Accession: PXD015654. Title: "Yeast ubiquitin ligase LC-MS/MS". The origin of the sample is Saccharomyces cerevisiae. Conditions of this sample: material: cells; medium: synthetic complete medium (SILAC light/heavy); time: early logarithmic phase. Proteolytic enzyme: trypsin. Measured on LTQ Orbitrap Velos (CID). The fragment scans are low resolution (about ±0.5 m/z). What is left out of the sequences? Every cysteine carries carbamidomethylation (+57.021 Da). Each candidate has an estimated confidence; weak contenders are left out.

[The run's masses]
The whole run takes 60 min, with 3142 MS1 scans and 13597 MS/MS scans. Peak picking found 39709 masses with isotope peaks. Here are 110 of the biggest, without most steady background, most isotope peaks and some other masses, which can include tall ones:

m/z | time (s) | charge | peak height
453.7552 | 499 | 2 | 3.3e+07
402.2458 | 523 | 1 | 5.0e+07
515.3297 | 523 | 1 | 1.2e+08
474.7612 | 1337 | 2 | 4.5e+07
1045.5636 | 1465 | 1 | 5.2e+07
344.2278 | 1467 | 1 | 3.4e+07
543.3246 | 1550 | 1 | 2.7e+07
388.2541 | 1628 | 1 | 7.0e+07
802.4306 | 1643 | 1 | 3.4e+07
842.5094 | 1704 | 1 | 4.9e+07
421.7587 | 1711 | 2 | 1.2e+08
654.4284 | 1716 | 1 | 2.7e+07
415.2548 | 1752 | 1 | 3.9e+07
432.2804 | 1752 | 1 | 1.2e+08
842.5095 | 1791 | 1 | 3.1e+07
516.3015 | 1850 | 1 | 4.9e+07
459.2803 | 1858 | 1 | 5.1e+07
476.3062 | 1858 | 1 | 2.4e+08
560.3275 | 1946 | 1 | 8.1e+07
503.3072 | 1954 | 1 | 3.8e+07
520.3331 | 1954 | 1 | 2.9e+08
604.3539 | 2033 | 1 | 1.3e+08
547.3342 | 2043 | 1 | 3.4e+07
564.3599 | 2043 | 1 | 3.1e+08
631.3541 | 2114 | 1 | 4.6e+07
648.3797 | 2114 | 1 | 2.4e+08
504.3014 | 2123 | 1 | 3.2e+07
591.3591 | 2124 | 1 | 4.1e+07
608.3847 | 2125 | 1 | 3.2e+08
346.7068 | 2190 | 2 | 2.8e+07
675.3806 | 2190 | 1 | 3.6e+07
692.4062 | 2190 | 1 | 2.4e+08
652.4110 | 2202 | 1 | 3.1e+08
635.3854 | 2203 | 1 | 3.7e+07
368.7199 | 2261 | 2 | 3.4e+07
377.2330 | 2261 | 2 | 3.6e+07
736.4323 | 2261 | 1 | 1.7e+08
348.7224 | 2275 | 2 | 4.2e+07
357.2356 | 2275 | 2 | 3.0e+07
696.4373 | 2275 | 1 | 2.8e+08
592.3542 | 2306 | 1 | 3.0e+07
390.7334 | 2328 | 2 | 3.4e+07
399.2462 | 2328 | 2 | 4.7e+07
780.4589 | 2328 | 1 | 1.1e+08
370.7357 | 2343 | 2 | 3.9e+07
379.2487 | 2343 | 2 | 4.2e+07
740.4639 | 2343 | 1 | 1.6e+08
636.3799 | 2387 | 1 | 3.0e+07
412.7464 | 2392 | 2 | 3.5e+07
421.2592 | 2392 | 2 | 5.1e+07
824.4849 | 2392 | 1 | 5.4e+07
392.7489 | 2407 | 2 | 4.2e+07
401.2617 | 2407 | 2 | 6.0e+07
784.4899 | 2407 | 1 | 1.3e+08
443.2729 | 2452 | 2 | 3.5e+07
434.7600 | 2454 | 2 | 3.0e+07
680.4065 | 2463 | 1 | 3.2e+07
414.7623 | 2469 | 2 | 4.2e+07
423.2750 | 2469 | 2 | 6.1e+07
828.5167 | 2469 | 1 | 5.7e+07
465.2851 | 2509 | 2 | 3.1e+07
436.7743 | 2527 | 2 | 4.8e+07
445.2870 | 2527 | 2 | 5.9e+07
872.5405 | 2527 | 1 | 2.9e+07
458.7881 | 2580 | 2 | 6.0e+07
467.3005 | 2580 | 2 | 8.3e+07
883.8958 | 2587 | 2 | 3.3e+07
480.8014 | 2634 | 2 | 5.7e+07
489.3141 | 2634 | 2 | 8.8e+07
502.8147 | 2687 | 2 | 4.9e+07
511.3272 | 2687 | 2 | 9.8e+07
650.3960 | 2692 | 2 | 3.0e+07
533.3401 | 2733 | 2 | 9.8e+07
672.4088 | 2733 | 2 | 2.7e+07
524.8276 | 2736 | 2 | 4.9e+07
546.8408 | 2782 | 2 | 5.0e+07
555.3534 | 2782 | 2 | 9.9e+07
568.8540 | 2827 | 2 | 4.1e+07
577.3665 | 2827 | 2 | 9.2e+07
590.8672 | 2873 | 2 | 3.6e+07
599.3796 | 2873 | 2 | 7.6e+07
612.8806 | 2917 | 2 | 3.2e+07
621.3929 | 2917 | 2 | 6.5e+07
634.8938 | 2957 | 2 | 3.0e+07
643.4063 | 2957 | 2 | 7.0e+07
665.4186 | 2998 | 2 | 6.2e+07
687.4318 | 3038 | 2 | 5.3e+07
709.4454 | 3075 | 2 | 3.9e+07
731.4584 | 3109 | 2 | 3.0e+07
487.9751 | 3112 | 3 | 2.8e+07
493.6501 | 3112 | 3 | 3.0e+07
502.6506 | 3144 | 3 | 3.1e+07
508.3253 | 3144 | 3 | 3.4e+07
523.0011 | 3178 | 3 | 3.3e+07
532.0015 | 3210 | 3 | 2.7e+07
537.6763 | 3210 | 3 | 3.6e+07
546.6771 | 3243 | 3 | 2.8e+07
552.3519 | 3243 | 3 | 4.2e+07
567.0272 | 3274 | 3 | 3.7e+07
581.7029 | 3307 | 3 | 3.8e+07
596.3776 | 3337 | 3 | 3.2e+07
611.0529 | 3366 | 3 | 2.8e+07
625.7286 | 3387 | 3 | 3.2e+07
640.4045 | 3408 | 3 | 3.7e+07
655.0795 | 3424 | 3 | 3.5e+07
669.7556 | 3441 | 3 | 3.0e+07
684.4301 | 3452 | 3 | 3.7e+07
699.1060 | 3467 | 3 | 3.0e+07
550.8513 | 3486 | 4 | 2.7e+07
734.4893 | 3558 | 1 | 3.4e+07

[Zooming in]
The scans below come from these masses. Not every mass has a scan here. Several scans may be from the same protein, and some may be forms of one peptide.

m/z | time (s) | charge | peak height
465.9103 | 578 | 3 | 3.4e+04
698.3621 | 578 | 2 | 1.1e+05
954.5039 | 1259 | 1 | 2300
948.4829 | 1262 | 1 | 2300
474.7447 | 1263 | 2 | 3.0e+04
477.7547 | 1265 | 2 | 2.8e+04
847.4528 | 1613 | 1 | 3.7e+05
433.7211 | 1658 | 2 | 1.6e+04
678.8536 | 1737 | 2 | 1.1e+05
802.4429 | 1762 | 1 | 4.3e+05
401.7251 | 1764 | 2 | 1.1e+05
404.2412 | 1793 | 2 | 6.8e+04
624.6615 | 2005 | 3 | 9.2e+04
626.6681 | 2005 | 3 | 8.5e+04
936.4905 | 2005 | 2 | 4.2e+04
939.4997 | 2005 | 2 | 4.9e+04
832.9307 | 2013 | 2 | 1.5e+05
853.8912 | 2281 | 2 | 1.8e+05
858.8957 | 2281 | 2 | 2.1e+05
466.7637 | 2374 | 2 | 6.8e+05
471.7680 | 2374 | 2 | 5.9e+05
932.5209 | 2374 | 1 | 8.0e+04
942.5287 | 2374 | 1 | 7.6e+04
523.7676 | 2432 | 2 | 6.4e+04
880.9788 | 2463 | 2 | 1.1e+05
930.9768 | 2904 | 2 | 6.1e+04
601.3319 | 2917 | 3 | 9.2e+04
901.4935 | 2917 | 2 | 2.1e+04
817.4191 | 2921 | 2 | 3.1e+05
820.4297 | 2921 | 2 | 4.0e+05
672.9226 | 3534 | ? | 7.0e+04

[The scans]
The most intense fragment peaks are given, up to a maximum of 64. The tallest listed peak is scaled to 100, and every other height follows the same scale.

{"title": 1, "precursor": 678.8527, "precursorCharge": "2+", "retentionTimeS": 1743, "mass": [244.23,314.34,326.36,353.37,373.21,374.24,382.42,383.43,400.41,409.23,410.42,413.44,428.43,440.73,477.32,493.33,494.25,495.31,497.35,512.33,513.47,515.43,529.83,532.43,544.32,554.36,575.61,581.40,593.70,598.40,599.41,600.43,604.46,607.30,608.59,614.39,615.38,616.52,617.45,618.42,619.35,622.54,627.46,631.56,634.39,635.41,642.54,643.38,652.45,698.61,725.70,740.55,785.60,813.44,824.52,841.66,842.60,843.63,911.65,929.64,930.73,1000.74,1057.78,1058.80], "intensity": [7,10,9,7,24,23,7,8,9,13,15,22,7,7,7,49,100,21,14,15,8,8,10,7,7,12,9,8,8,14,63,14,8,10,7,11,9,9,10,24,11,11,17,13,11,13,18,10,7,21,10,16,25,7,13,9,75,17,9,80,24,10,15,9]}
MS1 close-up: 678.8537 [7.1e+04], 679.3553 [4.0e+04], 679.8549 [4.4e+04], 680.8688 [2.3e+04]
Leading candidate: LGEGASGSVSVVER(+10) (prob. 99%)
From: Probable serine/threonine-protein kinase RTK1 (RTK1, Q12100)
Labelled peaks: 314.34 y2 | 400.41 a5 | 410.42 b5-H2O | 413.44 y3 | 428.43 b5 | 497.35 b6-H2O | 512.33 y4 | 515.43 b6 | 544.32 a7 | 554.36 b7-H2O | 581.40 y5-H2O | 599.41 y5 | 600.43 y5 isotope | 622.54 y13++ | 698.61 y6 | 740.55 b9-H2O | 785.60 y7 | 842.60 y8 | 843.63 y8 isotope | 911.65 y9-H2O | 929.64 y9 | 930.73 y9 isotope | 1000.74 y10 | 1057.78 y11 | 1058.80 y11 isotope

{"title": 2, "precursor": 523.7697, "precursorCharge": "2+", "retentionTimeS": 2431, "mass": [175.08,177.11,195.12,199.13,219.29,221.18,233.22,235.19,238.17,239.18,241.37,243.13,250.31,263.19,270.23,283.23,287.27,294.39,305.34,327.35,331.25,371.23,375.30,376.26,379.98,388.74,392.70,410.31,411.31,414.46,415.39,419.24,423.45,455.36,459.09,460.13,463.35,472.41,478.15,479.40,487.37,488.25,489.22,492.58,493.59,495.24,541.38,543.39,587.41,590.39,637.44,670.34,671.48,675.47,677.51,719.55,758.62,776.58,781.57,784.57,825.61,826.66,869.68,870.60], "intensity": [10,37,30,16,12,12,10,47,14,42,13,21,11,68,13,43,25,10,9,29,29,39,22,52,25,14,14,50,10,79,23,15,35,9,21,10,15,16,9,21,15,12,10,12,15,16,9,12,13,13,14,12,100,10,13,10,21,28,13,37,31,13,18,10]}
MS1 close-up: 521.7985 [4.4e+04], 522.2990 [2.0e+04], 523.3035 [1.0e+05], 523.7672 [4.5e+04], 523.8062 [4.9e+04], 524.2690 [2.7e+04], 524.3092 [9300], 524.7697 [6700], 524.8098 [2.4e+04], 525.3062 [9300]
Leading candidate: unidentified

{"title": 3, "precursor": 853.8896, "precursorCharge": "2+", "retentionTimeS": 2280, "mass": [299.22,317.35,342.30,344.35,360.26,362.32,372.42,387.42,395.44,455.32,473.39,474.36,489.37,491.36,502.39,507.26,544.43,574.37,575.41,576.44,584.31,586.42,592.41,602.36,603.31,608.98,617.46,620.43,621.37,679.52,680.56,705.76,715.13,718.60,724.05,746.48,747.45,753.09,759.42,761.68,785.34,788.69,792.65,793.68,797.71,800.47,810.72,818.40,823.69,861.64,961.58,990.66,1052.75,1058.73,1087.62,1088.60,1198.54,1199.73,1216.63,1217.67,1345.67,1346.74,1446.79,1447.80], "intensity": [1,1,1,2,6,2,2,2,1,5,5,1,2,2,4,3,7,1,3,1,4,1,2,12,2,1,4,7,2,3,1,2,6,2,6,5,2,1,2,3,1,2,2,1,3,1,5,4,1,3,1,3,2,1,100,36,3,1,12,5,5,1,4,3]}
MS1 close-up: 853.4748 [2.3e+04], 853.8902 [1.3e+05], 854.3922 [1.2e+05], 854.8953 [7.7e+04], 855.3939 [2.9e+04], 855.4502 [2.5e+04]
Leading candidate: LFTEEPEDEDDIVR (prob. 99%)
From: Probable serine/threonine-protein kinase RTK1 (RTK1, Q12100)
Labelled peaks: 387.42 y3 | 473.39 b4-H2O | 474.36 b4-H2O isotope | 502.39 y4 | 544.43 y9++ | 592.41 a5 | 602.36 b5-H2O | 603.31 b5-H2O isotope | 617.46 y5 | 620.43 b5 | 621.37 b5 isotope | 724.05 y12++ | 746.48 y6 | 747.45 y6 isotope | 797.71 y13++ | 861.64 y7 | 961.58 b8 | 990.66 y8 | 1087.62 y9 | 1088.60 y9 isotope | 1198.54 y10-H2O | 1199.73 y10-H2O isotope | 1216.63 y10 | 1217.67 y10 isotope | 1345.67 y11 | 1346.74 y11 isotope | 1446.79 y12 | 1447.80 y12 isotope

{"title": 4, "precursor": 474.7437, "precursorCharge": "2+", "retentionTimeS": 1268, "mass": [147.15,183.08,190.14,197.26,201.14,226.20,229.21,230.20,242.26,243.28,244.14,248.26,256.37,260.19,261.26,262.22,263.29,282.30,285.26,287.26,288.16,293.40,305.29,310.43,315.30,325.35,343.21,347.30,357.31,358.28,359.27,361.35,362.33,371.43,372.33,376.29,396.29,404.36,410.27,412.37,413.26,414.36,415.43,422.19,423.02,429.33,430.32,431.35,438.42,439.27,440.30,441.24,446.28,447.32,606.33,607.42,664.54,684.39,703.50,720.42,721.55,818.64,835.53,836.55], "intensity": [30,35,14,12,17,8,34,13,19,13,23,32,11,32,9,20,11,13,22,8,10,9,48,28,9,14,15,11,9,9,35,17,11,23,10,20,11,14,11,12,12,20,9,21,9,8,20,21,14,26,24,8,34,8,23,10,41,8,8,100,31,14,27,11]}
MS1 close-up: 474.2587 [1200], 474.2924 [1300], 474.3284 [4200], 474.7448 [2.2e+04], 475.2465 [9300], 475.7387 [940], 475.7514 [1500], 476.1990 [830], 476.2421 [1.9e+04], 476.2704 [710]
Leading candidate: LDNCVVTK (prob. 99%)
From: Probable serine/threonine-protein kinase RTK1 (RTK1, Q12100)
Labelled peaks: 147.15 y1 | 201.14 a2 | 229.21 b2 | 248.26 y2 | 315.30 a3 | 343.21 b3 | 347.30 y3 | 429.33 y4-NH3 | 446.28 y4 | 447.32 y4 isotope | 606.33 y5 | 607.42 y5 isotope | 684.39 b6-NH3 | 720.42 y6 | 721.55 y6 isotope | 835.53 y7 | 836.55 y7 isotope

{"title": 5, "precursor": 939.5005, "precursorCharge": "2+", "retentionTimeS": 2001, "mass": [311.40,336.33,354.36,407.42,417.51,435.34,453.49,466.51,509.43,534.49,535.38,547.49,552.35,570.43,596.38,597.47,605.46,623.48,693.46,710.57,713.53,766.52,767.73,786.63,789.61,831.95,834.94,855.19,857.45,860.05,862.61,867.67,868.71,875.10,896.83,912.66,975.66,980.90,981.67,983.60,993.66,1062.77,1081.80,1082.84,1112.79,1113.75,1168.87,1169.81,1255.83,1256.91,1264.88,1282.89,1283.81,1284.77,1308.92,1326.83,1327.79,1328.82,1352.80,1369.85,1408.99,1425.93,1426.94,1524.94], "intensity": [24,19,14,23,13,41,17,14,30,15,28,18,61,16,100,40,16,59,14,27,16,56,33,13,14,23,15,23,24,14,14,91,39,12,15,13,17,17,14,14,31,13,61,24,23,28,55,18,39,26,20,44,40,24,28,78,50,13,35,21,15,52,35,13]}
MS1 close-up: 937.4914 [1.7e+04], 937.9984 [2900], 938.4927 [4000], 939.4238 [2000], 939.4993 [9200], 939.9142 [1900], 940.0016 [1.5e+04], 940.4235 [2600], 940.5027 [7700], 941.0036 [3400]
Leading candidate: ESHVVASSTLTGISPTSAK(+6) (prob. 99%)
From: Probable serine/threonine-protein kinase RTK1 (RTK1, Q12100)
Labelled peaks: 311.40 y3 | 336.33 b3-H2O | 354.36 b3 | 435.34 b4-H2O | 453.49 b4 | 509.43 y5 | 534.49 b5-H2O | 552.35 b5 | 596.38 y6 | 597.47 y6 isotope | 605.46 b6-H2O | 623.48 b6 | 693.46 b7-NH3 | 710.57 b7 | 713.53 y15++ | 766.52 y8 | 867.67 y9 | 868.71 y9 isotope | 875.10 y18++ | 983.60 a10 | 993.66 b10-H2O | 1081.80 y11 | 1082.84 y11 isotope | 1112.79 b11 | 1168.87 y12 | 1255.83 y13 | 1256.91 y13 isotope | 1264.88 b13-H2O | 1282.89 b13 | 1283.81 b13 isotope | 1326.83 y14 | 1327.79 y14 isotope | 1369.85 b14 | 1425.93 y15 | 1426.94 y15 isotope | 1524.94 y16

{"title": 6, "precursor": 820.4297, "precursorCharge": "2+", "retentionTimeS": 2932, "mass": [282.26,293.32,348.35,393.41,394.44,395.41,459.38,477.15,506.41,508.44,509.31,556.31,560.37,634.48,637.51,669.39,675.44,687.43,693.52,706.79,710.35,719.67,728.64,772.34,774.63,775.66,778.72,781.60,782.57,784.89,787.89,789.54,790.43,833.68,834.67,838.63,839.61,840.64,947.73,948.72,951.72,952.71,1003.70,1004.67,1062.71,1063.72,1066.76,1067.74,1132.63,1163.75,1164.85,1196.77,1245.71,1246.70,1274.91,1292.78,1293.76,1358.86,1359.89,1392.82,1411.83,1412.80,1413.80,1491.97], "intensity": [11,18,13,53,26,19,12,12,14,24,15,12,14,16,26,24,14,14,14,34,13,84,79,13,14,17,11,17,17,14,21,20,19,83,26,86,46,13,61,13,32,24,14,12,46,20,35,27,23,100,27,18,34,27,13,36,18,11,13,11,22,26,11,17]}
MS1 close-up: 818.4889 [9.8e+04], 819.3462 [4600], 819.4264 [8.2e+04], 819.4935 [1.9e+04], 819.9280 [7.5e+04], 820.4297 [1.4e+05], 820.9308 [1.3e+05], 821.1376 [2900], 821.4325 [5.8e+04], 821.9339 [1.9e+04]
Leading candidate: ALYETDNPVELLEK(+6) (prob. 99%)
From: Probable serine/threonine-protein kinase RTK1 (RTK1, Q12100)
Labelled peaks: 282.26 y2 | 348.35 b3 | 395.41 y3 | 459.38 b4-H2O | 508.44 y4 | 560.37 b5-H2O | 637.51 y5 | 675.44 b6-H2O | 693.52 b6 | 728.64 y12++ | 789.54 b7-H2O | 833.68 y7 | 834.67 y7 isotope | 947.73 y8 | 948.72 y8 isotope | 1003.70 b9 | 1062.71 y9 | 1063.72 y9 isotope | 1132.63 b10 | 1163.75 y10 | 1164.85 y10 isotope | 1245.71 b11 | 1246.70 b11 isotope | 1292.78 y11 | 1293.76 y11 isotope | 1358.86 b12

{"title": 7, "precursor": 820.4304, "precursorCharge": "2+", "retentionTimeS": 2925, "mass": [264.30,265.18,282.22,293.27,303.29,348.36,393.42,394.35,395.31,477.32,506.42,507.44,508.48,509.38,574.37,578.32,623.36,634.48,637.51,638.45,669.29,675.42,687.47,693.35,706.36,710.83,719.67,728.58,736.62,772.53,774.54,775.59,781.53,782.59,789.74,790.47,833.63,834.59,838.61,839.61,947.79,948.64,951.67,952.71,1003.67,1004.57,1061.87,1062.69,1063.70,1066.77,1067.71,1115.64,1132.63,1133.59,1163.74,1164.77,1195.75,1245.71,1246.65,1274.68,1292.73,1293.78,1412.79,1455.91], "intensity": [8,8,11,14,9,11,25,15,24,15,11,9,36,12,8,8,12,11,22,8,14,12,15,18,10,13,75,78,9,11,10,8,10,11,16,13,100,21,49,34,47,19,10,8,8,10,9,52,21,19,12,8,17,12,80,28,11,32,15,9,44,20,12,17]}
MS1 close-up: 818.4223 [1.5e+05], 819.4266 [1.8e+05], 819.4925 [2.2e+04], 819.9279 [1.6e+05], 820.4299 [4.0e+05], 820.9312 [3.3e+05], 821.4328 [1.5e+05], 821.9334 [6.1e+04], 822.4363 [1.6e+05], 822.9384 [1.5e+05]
The same precursor as scan 6 and at about the same time. Recurring here: that scan's y4, y5, y7, y8, y9, y10, y11 and y12++.
Leading candidate: ALYETDNPVELLEK(+6) (prob. 99%)
From: Probable serine/threonine-protein kinase RTK1 (RTK1, Q12100)
Labelled peaks: 264.30 y2-H2O | 282.22 y2 | 348.36 b3 | 395.31 y3 | 477.32 b4 | 508.48 y4 | 509.38 y4 isotope | 578.32 b5 | 637.51 y5 | 638.45 y5 isotope | 675.42 b6-H2O | 693.35 b6 | 728.58 y12++ | 736.62 y6 | 790.47 b7-NH3 | 833.63 y7 | 834.59 y7 isotope | 947.79 y8 | 948.64 y8 isotope | 1003.67 b9 | 1062.69 y9 | 1063.70 y9 isotope | 1115.64 b10-NH3 | 1132.63 b10 | 1133.59 b10 isotope | 1163.74 y10 | 1164.77 y10 isotope | 1245.71 b11 | 1246.65 b11 isotope | 1292.73 y11 | 1293.78 y11 isotope | 1455.91 y12

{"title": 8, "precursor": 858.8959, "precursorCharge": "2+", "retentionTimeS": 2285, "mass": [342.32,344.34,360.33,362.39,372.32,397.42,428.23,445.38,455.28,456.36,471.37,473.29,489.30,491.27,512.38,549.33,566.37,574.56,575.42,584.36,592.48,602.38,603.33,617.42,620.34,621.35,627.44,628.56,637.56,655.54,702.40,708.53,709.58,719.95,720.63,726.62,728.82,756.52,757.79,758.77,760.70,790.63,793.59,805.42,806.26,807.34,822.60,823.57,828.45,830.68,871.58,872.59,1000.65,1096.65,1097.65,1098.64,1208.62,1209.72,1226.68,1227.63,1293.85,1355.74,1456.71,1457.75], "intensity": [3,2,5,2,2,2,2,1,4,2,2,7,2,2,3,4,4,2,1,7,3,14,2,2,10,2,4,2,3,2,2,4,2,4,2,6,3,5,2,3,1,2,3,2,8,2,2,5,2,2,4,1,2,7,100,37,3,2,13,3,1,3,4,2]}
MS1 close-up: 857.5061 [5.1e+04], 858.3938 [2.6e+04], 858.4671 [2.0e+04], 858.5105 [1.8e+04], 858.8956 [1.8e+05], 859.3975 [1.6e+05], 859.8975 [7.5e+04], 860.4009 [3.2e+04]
Against scan 3, the neutral mass is about 10.01 Da heavier. The peaks in common include that scan's b5. Moved by the same mass: that scan's y3 to 397.42, y4 to 512.38, y5 to 627.44, y6 to 756.52, y7 to 871.58.
Leading candidate: LFTEEPEDEDDIVR(+10) (prob. 99%)
From: Probable serine/threonine-protein kinase RTK1 (RTK1, Q12100)
Labelled peaks: 397.42 y3 | 473.29 b4-H2O | 512.38 y4 | 549.33 y9++ | 592.48 a5 | 602.38 b5-H2O | 603.33 b5-H2O isotope | 620.34 b5 | 621.35 b5 isotope | 627.44 y5 | 628.56 y5 isotope | 719.95 y12-H2O++ | 756.52 y6 | 871.58 y7 | 872.59 y7 isotope | 1097.65 y9 | 1098.64 y9 isotope | 1208.62 y10-H2O | 1226.68 y10 | 1227.63 y10 isotope | 1355.74 y11 | 1456.71 y12 | 1457.75 y12 isotope

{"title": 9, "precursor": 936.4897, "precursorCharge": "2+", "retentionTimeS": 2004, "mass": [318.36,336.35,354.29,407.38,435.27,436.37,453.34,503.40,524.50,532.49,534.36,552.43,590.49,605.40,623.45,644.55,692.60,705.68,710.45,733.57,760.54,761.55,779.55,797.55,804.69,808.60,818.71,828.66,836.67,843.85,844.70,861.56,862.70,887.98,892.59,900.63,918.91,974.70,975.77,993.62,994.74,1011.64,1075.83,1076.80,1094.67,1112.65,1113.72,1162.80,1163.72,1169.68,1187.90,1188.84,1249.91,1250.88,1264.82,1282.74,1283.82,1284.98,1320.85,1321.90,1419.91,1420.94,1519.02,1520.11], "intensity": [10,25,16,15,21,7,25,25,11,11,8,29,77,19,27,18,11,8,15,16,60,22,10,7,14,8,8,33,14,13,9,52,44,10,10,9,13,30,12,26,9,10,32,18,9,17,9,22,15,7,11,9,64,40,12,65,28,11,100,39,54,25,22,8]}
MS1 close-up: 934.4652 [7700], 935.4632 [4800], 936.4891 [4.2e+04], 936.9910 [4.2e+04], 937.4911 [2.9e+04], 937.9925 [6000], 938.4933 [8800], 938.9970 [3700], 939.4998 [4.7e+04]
Relative to scan 5, this peptide measures about 6.02 Da lighter. Shared peaks include scan 5's b3, b4, b5, b6, b7, b11 and b13. Shifted by that mass: scan 5's y5 to 503.40, y6 to 590.49, y8 to 760.54, y9 to 861.56, y11 to 1075.83.
Leading candidate: ESHVVASSTLTGISPTSAK (prob. 99%)
From: Probable serine/threonine-protein kinase RTK1 (RTK1, Q12100)
Labelled peaks: 336.35 b3-H2O | 354.29 b3 | 435.27 b4-H2O | 436.37 b4-H2O isotope | 453.34 b4 | 503.40 y5 | 524.50 a5 | 534.36 b5-H2O | 552.43 b5 | 590.49 y6 | 605.40 b6-H2O | 623.45 b6 | 710.45 b7 | 760.54 y8 | 761.55 y8 isotope | 779.55 b8-H2O | 797.55 b8 | 828.66 y17++ | 861.56 y9 | 974.70 y10 | 975.77 y10 isotope | 993.62 b10-H2O | 994.74 b10-H2O isotope | 1011.64 b10 | 1075.83 y11 | 1076.80 y11 isotope | 1094.67 b11-H2O | 1112.65 b11 | 1113.72 b11 isotope | 1162.80 y12 | 1163.72 y12 isotope | 1169.68 b12 | 1249.91 y13 | 1250.88 y13 isotope | 1264.82 b13-H2O | 1282.74 b13 | 1283.82 b13 isotope | 1320.85 y14 | 1321.90 y14 isotope | 1419.91 y15 | 1420.94 y15 isotope | 1519.02 y16 | 1520.11 y16 isotope

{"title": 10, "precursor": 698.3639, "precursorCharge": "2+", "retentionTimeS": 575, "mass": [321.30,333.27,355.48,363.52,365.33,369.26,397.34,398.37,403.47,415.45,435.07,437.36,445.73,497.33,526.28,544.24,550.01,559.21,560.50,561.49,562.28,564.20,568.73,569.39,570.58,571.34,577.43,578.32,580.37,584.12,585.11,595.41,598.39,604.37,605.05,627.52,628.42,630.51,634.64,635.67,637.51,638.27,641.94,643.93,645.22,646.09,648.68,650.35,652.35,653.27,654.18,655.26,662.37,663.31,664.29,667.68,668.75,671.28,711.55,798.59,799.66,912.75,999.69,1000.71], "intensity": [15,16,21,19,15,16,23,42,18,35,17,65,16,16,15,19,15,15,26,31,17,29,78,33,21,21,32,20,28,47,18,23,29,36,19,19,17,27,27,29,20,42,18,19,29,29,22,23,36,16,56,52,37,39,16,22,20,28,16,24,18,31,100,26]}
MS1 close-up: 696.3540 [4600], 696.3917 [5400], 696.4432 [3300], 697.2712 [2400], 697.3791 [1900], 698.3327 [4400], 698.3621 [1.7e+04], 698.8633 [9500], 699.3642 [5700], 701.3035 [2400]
Leading candidate: STAHSNISTVSSAK(+6) (prob. 99%)
From: Probable serine/threonine-protein kinase RTK1 (RTK1, Q12100)
Labelled peaks: 369.26 a4 | 397.34 b4 | 398.37 y4 | 497.33 y5 | 580.37 b6-H2O | 598.39 b6 or y6 | 604.37 y12++ | 711.55 b7 | 798.59 y8 | 912.75 y9 | 999.69 y10 | 1000.71 y10 isotope

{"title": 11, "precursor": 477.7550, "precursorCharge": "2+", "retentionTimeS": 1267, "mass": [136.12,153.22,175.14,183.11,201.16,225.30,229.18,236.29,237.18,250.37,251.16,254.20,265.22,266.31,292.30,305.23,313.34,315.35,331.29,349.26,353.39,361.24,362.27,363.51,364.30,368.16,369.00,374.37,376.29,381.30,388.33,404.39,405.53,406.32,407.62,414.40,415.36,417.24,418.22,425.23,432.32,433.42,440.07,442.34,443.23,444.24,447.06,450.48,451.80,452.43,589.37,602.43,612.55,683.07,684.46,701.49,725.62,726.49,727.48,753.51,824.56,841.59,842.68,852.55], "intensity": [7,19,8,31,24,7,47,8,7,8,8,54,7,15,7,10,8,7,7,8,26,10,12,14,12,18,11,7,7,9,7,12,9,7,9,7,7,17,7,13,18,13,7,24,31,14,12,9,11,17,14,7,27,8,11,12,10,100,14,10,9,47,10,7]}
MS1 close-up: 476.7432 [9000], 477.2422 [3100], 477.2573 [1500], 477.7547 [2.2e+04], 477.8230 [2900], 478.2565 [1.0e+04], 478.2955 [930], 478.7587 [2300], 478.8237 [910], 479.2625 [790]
Relative to scan 4, this peptide measures about 6.02 Da heavier. Shared peaks include scan 4's b2. Moved by the same mass: scan 4's y1 to 153.22, y2 to 254.20, y3 to 353.39, y4 to 452.43, y5 to 612.55.
Leading candidate: LDNCVVTK(+6) (prob. 99%)
From: Probable serine/threonine-protein kinase RTK1 (RTK1, Q12100)
Labelled peaks: 136.12 y1-NH3 | 153.22 y1 | 201.16 a2 | 229.18 b2 | 236.29 y2-H2O | 254.20 y2 | 315.35 a3 | 353.39 y3 | 452.43 y4 | 602.43 b5 | 612.55 y5 | 684.46 b6-NH3 | 701.49 b6 | 726.49 y6 | 727.48 y6 isotope | 841.59 y7 | 842.68 y7 isotope

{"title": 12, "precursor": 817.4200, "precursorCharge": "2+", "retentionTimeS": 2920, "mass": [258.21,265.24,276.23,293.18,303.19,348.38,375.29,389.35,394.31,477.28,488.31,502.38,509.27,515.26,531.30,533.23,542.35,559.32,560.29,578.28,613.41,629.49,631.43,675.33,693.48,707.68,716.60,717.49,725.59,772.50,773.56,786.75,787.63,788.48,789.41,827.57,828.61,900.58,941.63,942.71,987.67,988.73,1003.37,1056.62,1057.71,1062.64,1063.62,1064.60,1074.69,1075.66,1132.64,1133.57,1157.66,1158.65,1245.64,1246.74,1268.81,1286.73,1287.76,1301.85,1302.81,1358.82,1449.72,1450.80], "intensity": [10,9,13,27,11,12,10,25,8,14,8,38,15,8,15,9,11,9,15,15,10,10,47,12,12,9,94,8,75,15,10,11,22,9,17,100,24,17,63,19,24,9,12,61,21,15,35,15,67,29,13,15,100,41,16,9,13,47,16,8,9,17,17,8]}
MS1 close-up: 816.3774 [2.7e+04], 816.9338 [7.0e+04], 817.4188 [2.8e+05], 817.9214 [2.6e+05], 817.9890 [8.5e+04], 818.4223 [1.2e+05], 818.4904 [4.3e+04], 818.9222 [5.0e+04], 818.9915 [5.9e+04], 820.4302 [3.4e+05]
Against scan 6, the neutral mass is about 6.02 Da lighter. Recurring here: scan 6's b3, b6, b10, b11 and b12. Shifted by that mass: scan 6's y2 to 276.23, y3 to 389.35, y4 to 502.38, y5 to 631.43, y7 to 827.57.
Leading candidate: ALYETDNPVELLEK (prob. 99%)
From: Probable serine/threonine-protein kinase RTK1 (RTK1, Q12100)
Labelled peaks: 258.21 y2-H2O | 276.23 y2 | 348.38 b3 | 389.35 y3 | 477.28 b4 | 502.38 y4 | 560.29 b5-H2O | 578.28 b5 | 613.41 y5-H2O | 631.43 y5 | 675.33 b6-H2O | 693.48 b6 | 716.60 y12-H2O++ | 725.59 y12++ | 789.41 b7-H2O | 827.57 y7 | 828.61 y7 isotope | 941.63 y8 | 942.71 y8 isotope | 1056.62 y9 | 1057.71 y9 isotope | 1132.64 b10 | 1157.66 y10 | 1158.65 y10 isotope | 1245.64 b11 | 1246.74 b11 isotope | 1286.73 y11 | 1287.76 y11 isotope | 1358.82 b12 | 1449.72 y12 | 1450.80 y12 isotope

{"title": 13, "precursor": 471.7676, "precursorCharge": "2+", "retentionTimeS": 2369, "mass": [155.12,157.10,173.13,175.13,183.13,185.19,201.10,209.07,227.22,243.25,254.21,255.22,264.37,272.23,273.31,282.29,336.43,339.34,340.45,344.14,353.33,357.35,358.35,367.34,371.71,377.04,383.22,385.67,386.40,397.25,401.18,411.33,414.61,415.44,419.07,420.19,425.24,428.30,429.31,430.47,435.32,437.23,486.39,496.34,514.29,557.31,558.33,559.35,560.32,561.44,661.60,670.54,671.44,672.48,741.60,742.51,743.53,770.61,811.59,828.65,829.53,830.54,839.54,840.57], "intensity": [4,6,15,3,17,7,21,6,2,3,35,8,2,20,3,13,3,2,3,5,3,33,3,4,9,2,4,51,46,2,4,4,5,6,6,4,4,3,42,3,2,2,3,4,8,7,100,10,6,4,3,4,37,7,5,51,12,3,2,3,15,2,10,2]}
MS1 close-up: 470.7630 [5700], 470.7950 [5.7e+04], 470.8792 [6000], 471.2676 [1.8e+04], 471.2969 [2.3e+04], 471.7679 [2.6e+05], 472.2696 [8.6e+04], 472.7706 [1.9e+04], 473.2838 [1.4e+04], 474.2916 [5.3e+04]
Leading candidate: LSAIEFPR(+10) (prob. 99%)
From: Zinc-regulated transporter 1 (ZRT1, P32804)
Labelled peaks: 173.13 a2 | 183.13 b2-H2O | 185.19 y1 | 201.10 b2 | 254.21 b3-H2O | 272.23 b3 | 282.29 y2 | 367.34 b4-H2O | 371.71 y6++ | 411.33 y3-H2O | 429.31 y3 | 430.47 y3 isotope | 486.39 a5 | 496.34 b5-H2O | 514.29 b5 | 558.33 y4 | 559.35 y4 isotope | 671.44 y5 | 672.48 y5 isotope | 742.51 y6 | 743.53 y6 isotope | 829.53 y7 | 830.54 y7 isotope

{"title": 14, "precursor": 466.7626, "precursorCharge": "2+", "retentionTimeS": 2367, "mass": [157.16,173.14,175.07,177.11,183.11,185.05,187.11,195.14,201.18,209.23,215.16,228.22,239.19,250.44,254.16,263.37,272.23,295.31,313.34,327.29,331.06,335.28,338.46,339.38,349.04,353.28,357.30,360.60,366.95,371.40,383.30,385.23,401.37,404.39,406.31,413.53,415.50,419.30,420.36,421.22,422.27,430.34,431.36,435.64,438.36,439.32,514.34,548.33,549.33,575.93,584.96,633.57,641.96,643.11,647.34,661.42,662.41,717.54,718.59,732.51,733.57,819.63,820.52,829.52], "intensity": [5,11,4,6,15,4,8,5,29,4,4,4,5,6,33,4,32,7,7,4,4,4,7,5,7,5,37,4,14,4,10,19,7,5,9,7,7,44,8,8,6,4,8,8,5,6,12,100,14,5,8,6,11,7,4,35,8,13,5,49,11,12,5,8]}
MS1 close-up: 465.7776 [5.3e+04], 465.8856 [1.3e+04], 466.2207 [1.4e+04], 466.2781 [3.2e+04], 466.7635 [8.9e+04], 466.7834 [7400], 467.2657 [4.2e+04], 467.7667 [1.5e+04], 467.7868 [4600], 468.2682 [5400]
Against scan 13, this peptide measures about 10.01 Da lighter. The peaks in common include that scan's b2 and b5. Moved by the same mass, divided by the ion's charge: that scan's y3 to 419.30, y4 to 548.33, y5 to 661.42, y6 to 732.51, y6++ to 366.95.
Leading candidate: LSAIEFPR (prob. 99%)
From: Zinc-regulated transporter 1 (ZRT1, P32804)
Labelled peaks: 157.16 y1-H2O | 173.14 a2 | 183.11 b2-H2O | 201.18 b2 | 254.16 b3-H2O or y2-H2O | 272.23 y2 or b3 | 366.95 y6++ | 385.23 b4 | 419.30 y3 | 420.36 y3 isotope | 514.34 b5 | 548.33 y4 | 549.33 y4 isotope | 661.42 y5 | 662.41 y5 isotope | 732.51 y6 | 733.57 y6 isotope | 819.63 y7 | 820.52 y7 isotope

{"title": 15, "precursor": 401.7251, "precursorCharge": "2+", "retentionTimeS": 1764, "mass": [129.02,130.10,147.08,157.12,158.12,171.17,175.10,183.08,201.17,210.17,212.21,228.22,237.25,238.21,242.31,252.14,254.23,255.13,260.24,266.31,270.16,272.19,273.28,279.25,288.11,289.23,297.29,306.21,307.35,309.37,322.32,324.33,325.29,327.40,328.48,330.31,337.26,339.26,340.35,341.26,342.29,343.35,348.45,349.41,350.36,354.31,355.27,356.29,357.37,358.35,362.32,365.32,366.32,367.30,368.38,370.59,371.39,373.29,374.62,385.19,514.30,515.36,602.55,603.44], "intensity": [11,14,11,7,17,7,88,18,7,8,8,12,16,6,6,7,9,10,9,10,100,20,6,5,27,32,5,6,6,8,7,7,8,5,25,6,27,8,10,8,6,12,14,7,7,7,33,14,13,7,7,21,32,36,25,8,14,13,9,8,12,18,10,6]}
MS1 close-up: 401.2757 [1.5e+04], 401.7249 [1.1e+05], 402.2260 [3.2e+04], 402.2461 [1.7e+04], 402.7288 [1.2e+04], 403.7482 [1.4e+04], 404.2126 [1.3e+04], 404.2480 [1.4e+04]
Leading candidate: (ac)-SASLINR (prob. 98%)
From: [PSI+] inducibility protein 3 (PIN3, Q06449)
Labelled peaks: 130.10 b1 | 157.12 y1-H2O | 158.12 y1-NH3 | 175.10 y1 | 183.08 b2-H2O | 201.17 b2 | 260.24 a3 | 270.16 b3-H2O | 272.19 y2-NH3 | 288.11 b3 | 289.23 y2 | 337.26 y6++ | 514.30 b5 | 515.36 y4

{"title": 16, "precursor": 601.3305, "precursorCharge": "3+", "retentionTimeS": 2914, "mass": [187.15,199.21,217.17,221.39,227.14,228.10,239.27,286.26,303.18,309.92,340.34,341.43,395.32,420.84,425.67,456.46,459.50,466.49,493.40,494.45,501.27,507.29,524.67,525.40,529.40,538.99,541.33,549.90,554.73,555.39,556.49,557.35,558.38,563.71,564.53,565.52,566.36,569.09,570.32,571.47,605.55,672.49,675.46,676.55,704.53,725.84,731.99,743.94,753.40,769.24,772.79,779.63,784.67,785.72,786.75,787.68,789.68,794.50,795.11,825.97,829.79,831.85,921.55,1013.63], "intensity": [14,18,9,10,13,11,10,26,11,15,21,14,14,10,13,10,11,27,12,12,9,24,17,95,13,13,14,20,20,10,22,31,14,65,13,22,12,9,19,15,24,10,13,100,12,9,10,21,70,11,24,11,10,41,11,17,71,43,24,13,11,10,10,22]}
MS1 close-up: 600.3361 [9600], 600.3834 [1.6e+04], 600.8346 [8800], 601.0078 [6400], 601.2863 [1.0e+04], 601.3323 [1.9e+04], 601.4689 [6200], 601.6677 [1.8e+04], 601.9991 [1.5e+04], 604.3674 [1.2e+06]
Leading candidate: SHGIVGSDPYLAPELLK(+6) (prob. 99%)
From: Probable serine/threonine-protein kinase RTK1 (RTK1, Q12100)
Labelled peaks: 395.32 b4 | 507.29 b10++ | 525.40 y9++ | 563.71 b11++ | 605.55 y5 | 676.55 y6 | 704.53 y13++ | 753.40 b8 | 769.24 b15++ | 789.68 y7 | 1013.63 b10

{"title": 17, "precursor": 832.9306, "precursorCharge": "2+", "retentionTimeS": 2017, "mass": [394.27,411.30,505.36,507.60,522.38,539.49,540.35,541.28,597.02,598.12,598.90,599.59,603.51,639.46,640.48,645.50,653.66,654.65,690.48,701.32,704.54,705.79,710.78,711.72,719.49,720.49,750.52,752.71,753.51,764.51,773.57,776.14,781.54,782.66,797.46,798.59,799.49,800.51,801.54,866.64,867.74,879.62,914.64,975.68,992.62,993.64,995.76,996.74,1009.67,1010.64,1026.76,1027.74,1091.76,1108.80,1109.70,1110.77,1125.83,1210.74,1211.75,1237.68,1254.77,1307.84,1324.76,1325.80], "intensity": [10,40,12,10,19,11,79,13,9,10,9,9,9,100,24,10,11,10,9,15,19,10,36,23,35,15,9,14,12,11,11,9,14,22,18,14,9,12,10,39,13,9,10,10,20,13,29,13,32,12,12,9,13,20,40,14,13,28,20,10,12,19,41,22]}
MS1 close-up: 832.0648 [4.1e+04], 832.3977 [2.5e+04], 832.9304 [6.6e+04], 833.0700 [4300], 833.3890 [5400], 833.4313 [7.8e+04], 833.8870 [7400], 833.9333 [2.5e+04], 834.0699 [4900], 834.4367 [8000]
Leading candidate: LNLNTNENIVESNGK(+6) (prob. 99%)
From: Probable serine/threonine-protein kinase RTK1 (RTK1, Q12100)
Labelled peaks: 394.27 y4-NH3 | 411.30 y4 | 522.38 y5-H2O | 539.49 b5-NH3 | 540.35 y5 | 541.28 y5 isotope | 639.46 y6 | 640.48 y6 isotope | 719.49 y13++ | 781.54 b7-H2O | 866.64 y8 | 867.74 y8 isotope | 995.76 y9 | 996.74 y9 isotope | 1026.76 b9 | 1027.74 b9 isotope | 1109.70 y10 | 1110.77 y10 isotope | 1125.83 b10 | 1210.74 y11 | 1211.75 y11 isotope | 1237.68 b11-NH3 | 1254.77 b11 | 1324.76 y12 | 1325.80 y12 isotope

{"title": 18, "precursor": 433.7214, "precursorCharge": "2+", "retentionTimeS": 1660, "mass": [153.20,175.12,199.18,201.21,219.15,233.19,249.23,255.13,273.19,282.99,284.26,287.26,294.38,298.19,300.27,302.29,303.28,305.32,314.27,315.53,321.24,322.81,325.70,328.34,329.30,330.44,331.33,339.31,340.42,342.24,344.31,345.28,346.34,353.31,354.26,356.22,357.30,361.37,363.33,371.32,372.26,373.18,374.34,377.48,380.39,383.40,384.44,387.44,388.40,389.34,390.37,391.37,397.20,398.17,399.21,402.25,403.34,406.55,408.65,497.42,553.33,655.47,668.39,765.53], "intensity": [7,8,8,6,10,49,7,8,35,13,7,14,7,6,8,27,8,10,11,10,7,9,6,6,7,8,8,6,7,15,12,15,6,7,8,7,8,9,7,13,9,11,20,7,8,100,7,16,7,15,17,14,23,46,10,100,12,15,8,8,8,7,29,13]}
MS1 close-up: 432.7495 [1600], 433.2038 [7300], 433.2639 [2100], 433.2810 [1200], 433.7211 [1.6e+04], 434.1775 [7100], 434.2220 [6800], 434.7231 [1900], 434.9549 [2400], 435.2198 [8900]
Leading candidate: TPDDVWK(+6) (prob. 95%)
From: Zinc-regulated transporter 1 (ZRT1, P32804)
Labelled peaks: 153.20 y1 | 199.18 b2 | 314.27 b3 | 321.24 y2-H2O | 339.31 y2 | 383.40 y6++ | 553.33 y4 | 668.39 y5 | 765.53 y6

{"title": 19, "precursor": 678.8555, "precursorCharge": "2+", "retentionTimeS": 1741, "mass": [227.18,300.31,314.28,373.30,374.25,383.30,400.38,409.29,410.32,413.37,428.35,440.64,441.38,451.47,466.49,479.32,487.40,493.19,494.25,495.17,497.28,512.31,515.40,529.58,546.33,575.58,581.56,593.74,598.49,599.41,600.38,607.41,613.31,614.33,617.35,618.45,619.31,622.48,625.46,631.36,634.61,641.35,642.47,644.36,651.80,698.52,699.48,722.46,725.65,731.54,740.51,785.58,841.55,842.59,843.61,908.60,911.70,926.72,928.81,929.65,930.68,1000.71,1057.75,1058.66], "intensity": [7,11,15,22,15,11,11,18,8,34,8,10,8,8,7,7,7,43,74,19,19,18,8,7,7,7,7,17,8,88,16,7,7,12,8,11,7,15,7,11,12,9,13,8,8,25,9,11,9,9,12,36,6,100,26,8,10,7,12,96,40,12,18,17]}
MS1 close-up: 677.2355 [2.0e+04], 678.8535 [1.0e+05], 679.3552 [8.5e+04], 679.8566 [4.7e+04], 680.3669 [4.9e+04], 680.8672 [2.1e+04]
The same precursor as scan 1 and at about the same time. The peaks in common include that scan's y5, y6, y7, y8, y9, y10, y11 and y13++.
Leading candidate: LGEGASGSVSVVER(+10) (prob. 99%)
From: Probable serine/threonine-protein kinase RTK1 (RTK1, Q12100)
Labelled peaks: 300.31 b3 | 314.28 y2 | 400.38 a5 | 413.37 y3 | 428.35 b5 | 487.40 a6 | 497.28 b6-H2O | 512.31 y4 | 515.40 b6 | 529.58 y11++ | 581.56 y5-H2O | 599.41 y5 | 600.38 y5 isotope | 622.48 y13++ | 641.35 b8-H2O | 698.52 y6 | 699.48 y6 isotope | 740.51 b9-H2O | 785.58 y7 | 842.59 y8 | 843.61 y8 isotope | 926.72 b11-H2O | 929.65 y9 | 930.68 y9 isotope | 1000.71 y10 | 1057.75 y11

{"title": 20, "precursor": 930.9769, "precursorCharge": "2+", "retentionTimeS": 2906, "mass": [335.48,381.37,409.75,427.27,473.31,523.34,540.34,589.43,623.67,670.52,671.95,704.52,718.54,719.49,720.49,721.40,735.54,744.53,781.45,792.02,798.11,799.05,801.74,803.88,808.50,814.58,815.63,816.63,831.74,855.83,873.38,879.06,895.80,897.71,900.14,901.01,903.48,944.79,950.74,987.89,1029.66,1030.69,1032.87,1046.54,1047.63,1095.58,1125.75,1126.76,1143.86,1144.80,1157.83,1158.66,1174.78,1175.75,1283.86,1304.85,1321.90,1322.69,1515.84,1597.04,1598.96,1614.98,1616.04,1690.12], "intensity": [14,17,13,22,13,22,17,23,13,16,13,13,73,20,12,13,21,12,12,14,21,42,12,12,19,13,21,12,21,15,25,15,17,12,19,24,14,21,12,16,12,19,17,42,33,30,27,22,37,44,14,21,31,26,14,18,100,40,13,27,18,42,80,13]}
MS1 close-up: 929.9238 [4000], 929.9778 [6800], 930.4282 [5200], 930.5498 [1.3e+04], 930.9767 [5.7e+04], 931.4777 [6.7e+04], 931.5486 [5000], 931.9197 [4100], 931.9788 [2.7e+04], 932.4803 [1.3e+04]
Leading candidate: LGNAAIFGAGASIGSDIVNN (prob. 90%)
From: [PSI+] inducibility protein 3 (PIN3, Q06449)
Labelled peaks: 427.27 b5 | 523.34 b6-NH3 | 540.34 b6 | 670.52 b7-NH3 | 718.54 y7 | 719.49 y7 isotope | 744.53 b8 | 814.58 y8-NH3 | 815.63 b9 | 816.63 b9 isotope | 831.74 y8 | 1029.66 y11-NH3 | 1030.69 b12 | 1046.54 y11 | 1047.63 y11 isotope | 1125.75 b13-H2O | 1143.86 b13 | 1174.78 y13 | 1175.75 y13 isotope | 1304.85 y14-NH3 | 1321.90 y14 | 1515.84 b17 | 1597.04 b18-H2O | 1614.98 b18

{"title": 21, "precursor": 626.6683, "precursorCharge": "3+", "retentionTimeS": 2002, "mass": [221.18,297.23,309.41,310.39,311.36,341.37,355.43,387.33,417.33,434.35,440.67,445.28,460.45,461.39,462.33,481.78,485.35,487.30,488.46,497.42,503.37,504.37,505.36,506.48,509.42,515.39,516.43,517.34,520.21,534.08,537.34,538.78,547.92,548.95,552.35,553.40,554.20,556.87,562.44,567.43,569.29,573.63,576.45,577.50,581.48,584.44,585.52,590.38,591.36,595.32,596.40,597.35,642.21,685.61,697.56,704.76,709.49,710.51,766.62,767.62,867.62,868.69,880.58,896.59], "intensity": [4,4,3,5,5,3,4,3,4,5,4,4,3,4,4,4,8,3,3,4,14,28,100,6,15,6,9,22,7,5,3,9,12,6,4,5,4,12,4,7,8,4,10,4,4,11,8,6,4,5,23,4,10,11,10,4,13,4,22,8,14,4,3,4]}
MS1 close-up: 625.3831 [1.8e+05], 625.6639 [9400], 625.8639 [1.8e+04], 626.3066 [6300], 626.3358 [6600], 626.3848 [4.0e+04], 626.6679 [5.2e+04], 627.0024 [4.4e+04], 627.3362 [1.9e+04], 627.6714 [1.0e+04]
The same neutral mass as scan 5, in a different charge state and at about the same time. Recurring here: that scan's b5, y5, y6, y8 and y9.
Leading candidate: ESHVVASSTLTGISPTSAK(+6) (prob. 90%)
From: Probable serine/threonine-protein kinase RTK1 (RTK1, Q12100)
Labelled peaks: 434.35 y9++ | 509.42 y5 | 547.92 b11-H2O++ | 552.35 b5 | 556.87 b11++ | 596.40 y6 | 597.35 y6 isotope | 642.21 b13++ | 685.61 b14++ | 709.49 y7 | 766.62 y8 | 767.62 y8 isotope | 867.62 y9 | 868.69 y9 isotope

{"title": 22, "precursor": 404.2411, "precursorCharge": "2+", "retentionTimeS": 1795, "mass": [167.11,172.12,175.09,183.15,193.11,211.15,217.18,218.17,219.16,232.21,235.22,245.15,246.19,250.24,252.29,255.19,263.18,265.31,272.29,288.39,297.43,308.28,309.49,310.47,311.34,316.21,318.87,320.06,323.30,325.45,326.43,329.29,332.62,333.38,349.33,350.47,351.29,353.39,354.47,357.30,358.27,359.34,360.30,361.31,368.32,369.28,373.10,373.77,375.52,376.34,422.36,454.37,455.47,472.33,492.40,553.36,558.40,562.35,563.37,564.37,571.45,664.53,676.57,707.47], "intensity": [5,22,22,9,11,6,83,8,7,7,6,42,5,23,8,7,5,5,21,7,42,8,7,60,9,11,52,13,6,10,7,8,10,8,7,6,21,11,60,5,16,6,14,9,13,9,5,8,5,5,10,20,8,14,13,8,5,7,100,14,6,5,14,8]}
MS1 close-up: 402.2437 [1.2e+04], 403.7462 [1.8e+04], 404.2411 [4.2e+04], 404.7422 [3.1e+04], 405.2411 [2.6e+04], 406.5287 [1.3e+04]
Leading candidate: MLALEPK(+6) (prob. 95%)
From: Probable serine/threonine-protein kinase RTK1 (RTK1, Q12100)
Labelled peaks: 217.18 a2 | 232.21 y2-H2O | 245.15 b2 | 250.24 y2 | 316.21 b3 | 492.40 y4 | 558.40 b5 | 563.37 y5 | 564.37 y5 isotope | 676.57 y6

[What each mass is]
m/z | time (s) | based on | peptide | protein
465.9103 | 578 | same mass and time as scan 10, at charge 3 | STAHSNISTVSSAK(+6) | RTK1
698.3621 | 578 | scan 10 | STAHSNISTVSSAK(+6) | RTK1
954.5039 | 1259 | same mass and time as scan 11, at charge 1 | LDNCVVTK(+6) | RTK1
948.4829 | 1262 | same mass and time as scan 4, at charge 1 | LDNCVVTK | RTK1
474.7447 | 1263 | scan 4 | LDNCVVTK | RTK1
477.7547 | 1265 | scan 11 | LDNCVVTK(+6) | RTK1
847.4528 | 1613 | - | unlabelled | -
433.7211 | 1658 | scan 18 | TPDDVWK(+6) | ZRT1
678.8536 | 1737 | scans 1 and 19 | LGEGASGSVSVVER(+10) | RTK1
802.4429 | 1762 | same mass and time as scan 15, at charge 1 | (ac)-SASLINR | PIN3
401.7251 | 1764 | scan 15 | (ac)-SASLINR | PIN3
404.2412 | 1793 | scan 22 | MLALEPK(+6) | RTK1
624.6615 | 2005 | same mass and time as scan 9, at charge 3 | ESHVVASSTLTGISPTSAK | RTK1
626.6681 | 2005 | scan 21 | ESHVVASSTLTGISPTSAK(+6) | RTK1
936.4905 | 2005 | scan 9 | ESHVVASSTLTGISPTSAK | RTK1
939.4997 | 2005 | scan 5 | ESHVVASSTLTGISPTSAK(+6) | RTK1
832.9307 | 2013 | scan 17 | LNLNTNENIVESNGK(+6) | RTK1
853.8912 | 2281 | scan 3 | LFTEEPEDEDDIVR | RTK1
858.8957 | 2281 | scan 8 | LFTEEPEDEDDIVR(+10) | RTK1
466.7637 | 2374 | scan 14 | LSAIEFPR | ZRT1
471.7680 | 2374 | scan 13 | LSAIEFPR(+10) | ZRT1
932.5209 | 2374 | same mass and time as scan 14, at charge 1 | LSAIEFPR | ZRT1
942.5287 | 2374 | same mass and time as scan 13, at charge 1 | LSAIEFPR(+10) | ZRT1
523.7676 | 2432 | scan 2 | unlabelled | -
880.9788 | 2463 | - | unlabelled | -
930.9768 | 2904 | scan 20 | LGNAAIFGAGASIGSDIVNN | PIN3
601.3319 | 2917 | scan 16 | SHGIVGSDPYLAPELLK(+6) | RTK1
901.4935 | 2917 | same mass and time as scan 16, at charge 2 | SHGIVGSDPYLAPELLK(+6) | RTK1
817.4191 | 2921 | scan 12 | ALYETDNPVELLEK | RTK1
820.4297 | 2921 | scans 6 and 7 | ALYETDNPVELLEK(+6) | RTK1
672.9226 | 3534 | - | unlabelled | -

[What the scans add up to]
- Scans 1, 3, 4, 5, 6, 7, 8, 9, 10, 11, 12, 16, 17, 19, 21 and 22: 9 peptides of Probable serine/threonine-protein kinase RTK1 (RTK1, Q12100). These scans cover residues 91-109, 164-177, 272-300, 308-321, 433-440, 466-482, 522-535 and 555-561 of its 620 residues.
- Scans 13, 14 and 18: 2 peptides of Zinc-regulated transporter 1 (ZRT1, P32804). These scans cover residues 23-29 and 269-276 of its 376 residues.
- Scans 15 and 20: 2 peptides of [PSI+] inducibility protein 3 (PIN3, Q06449). These scans cover residues 2-8 and 194-213 of its 215 residues.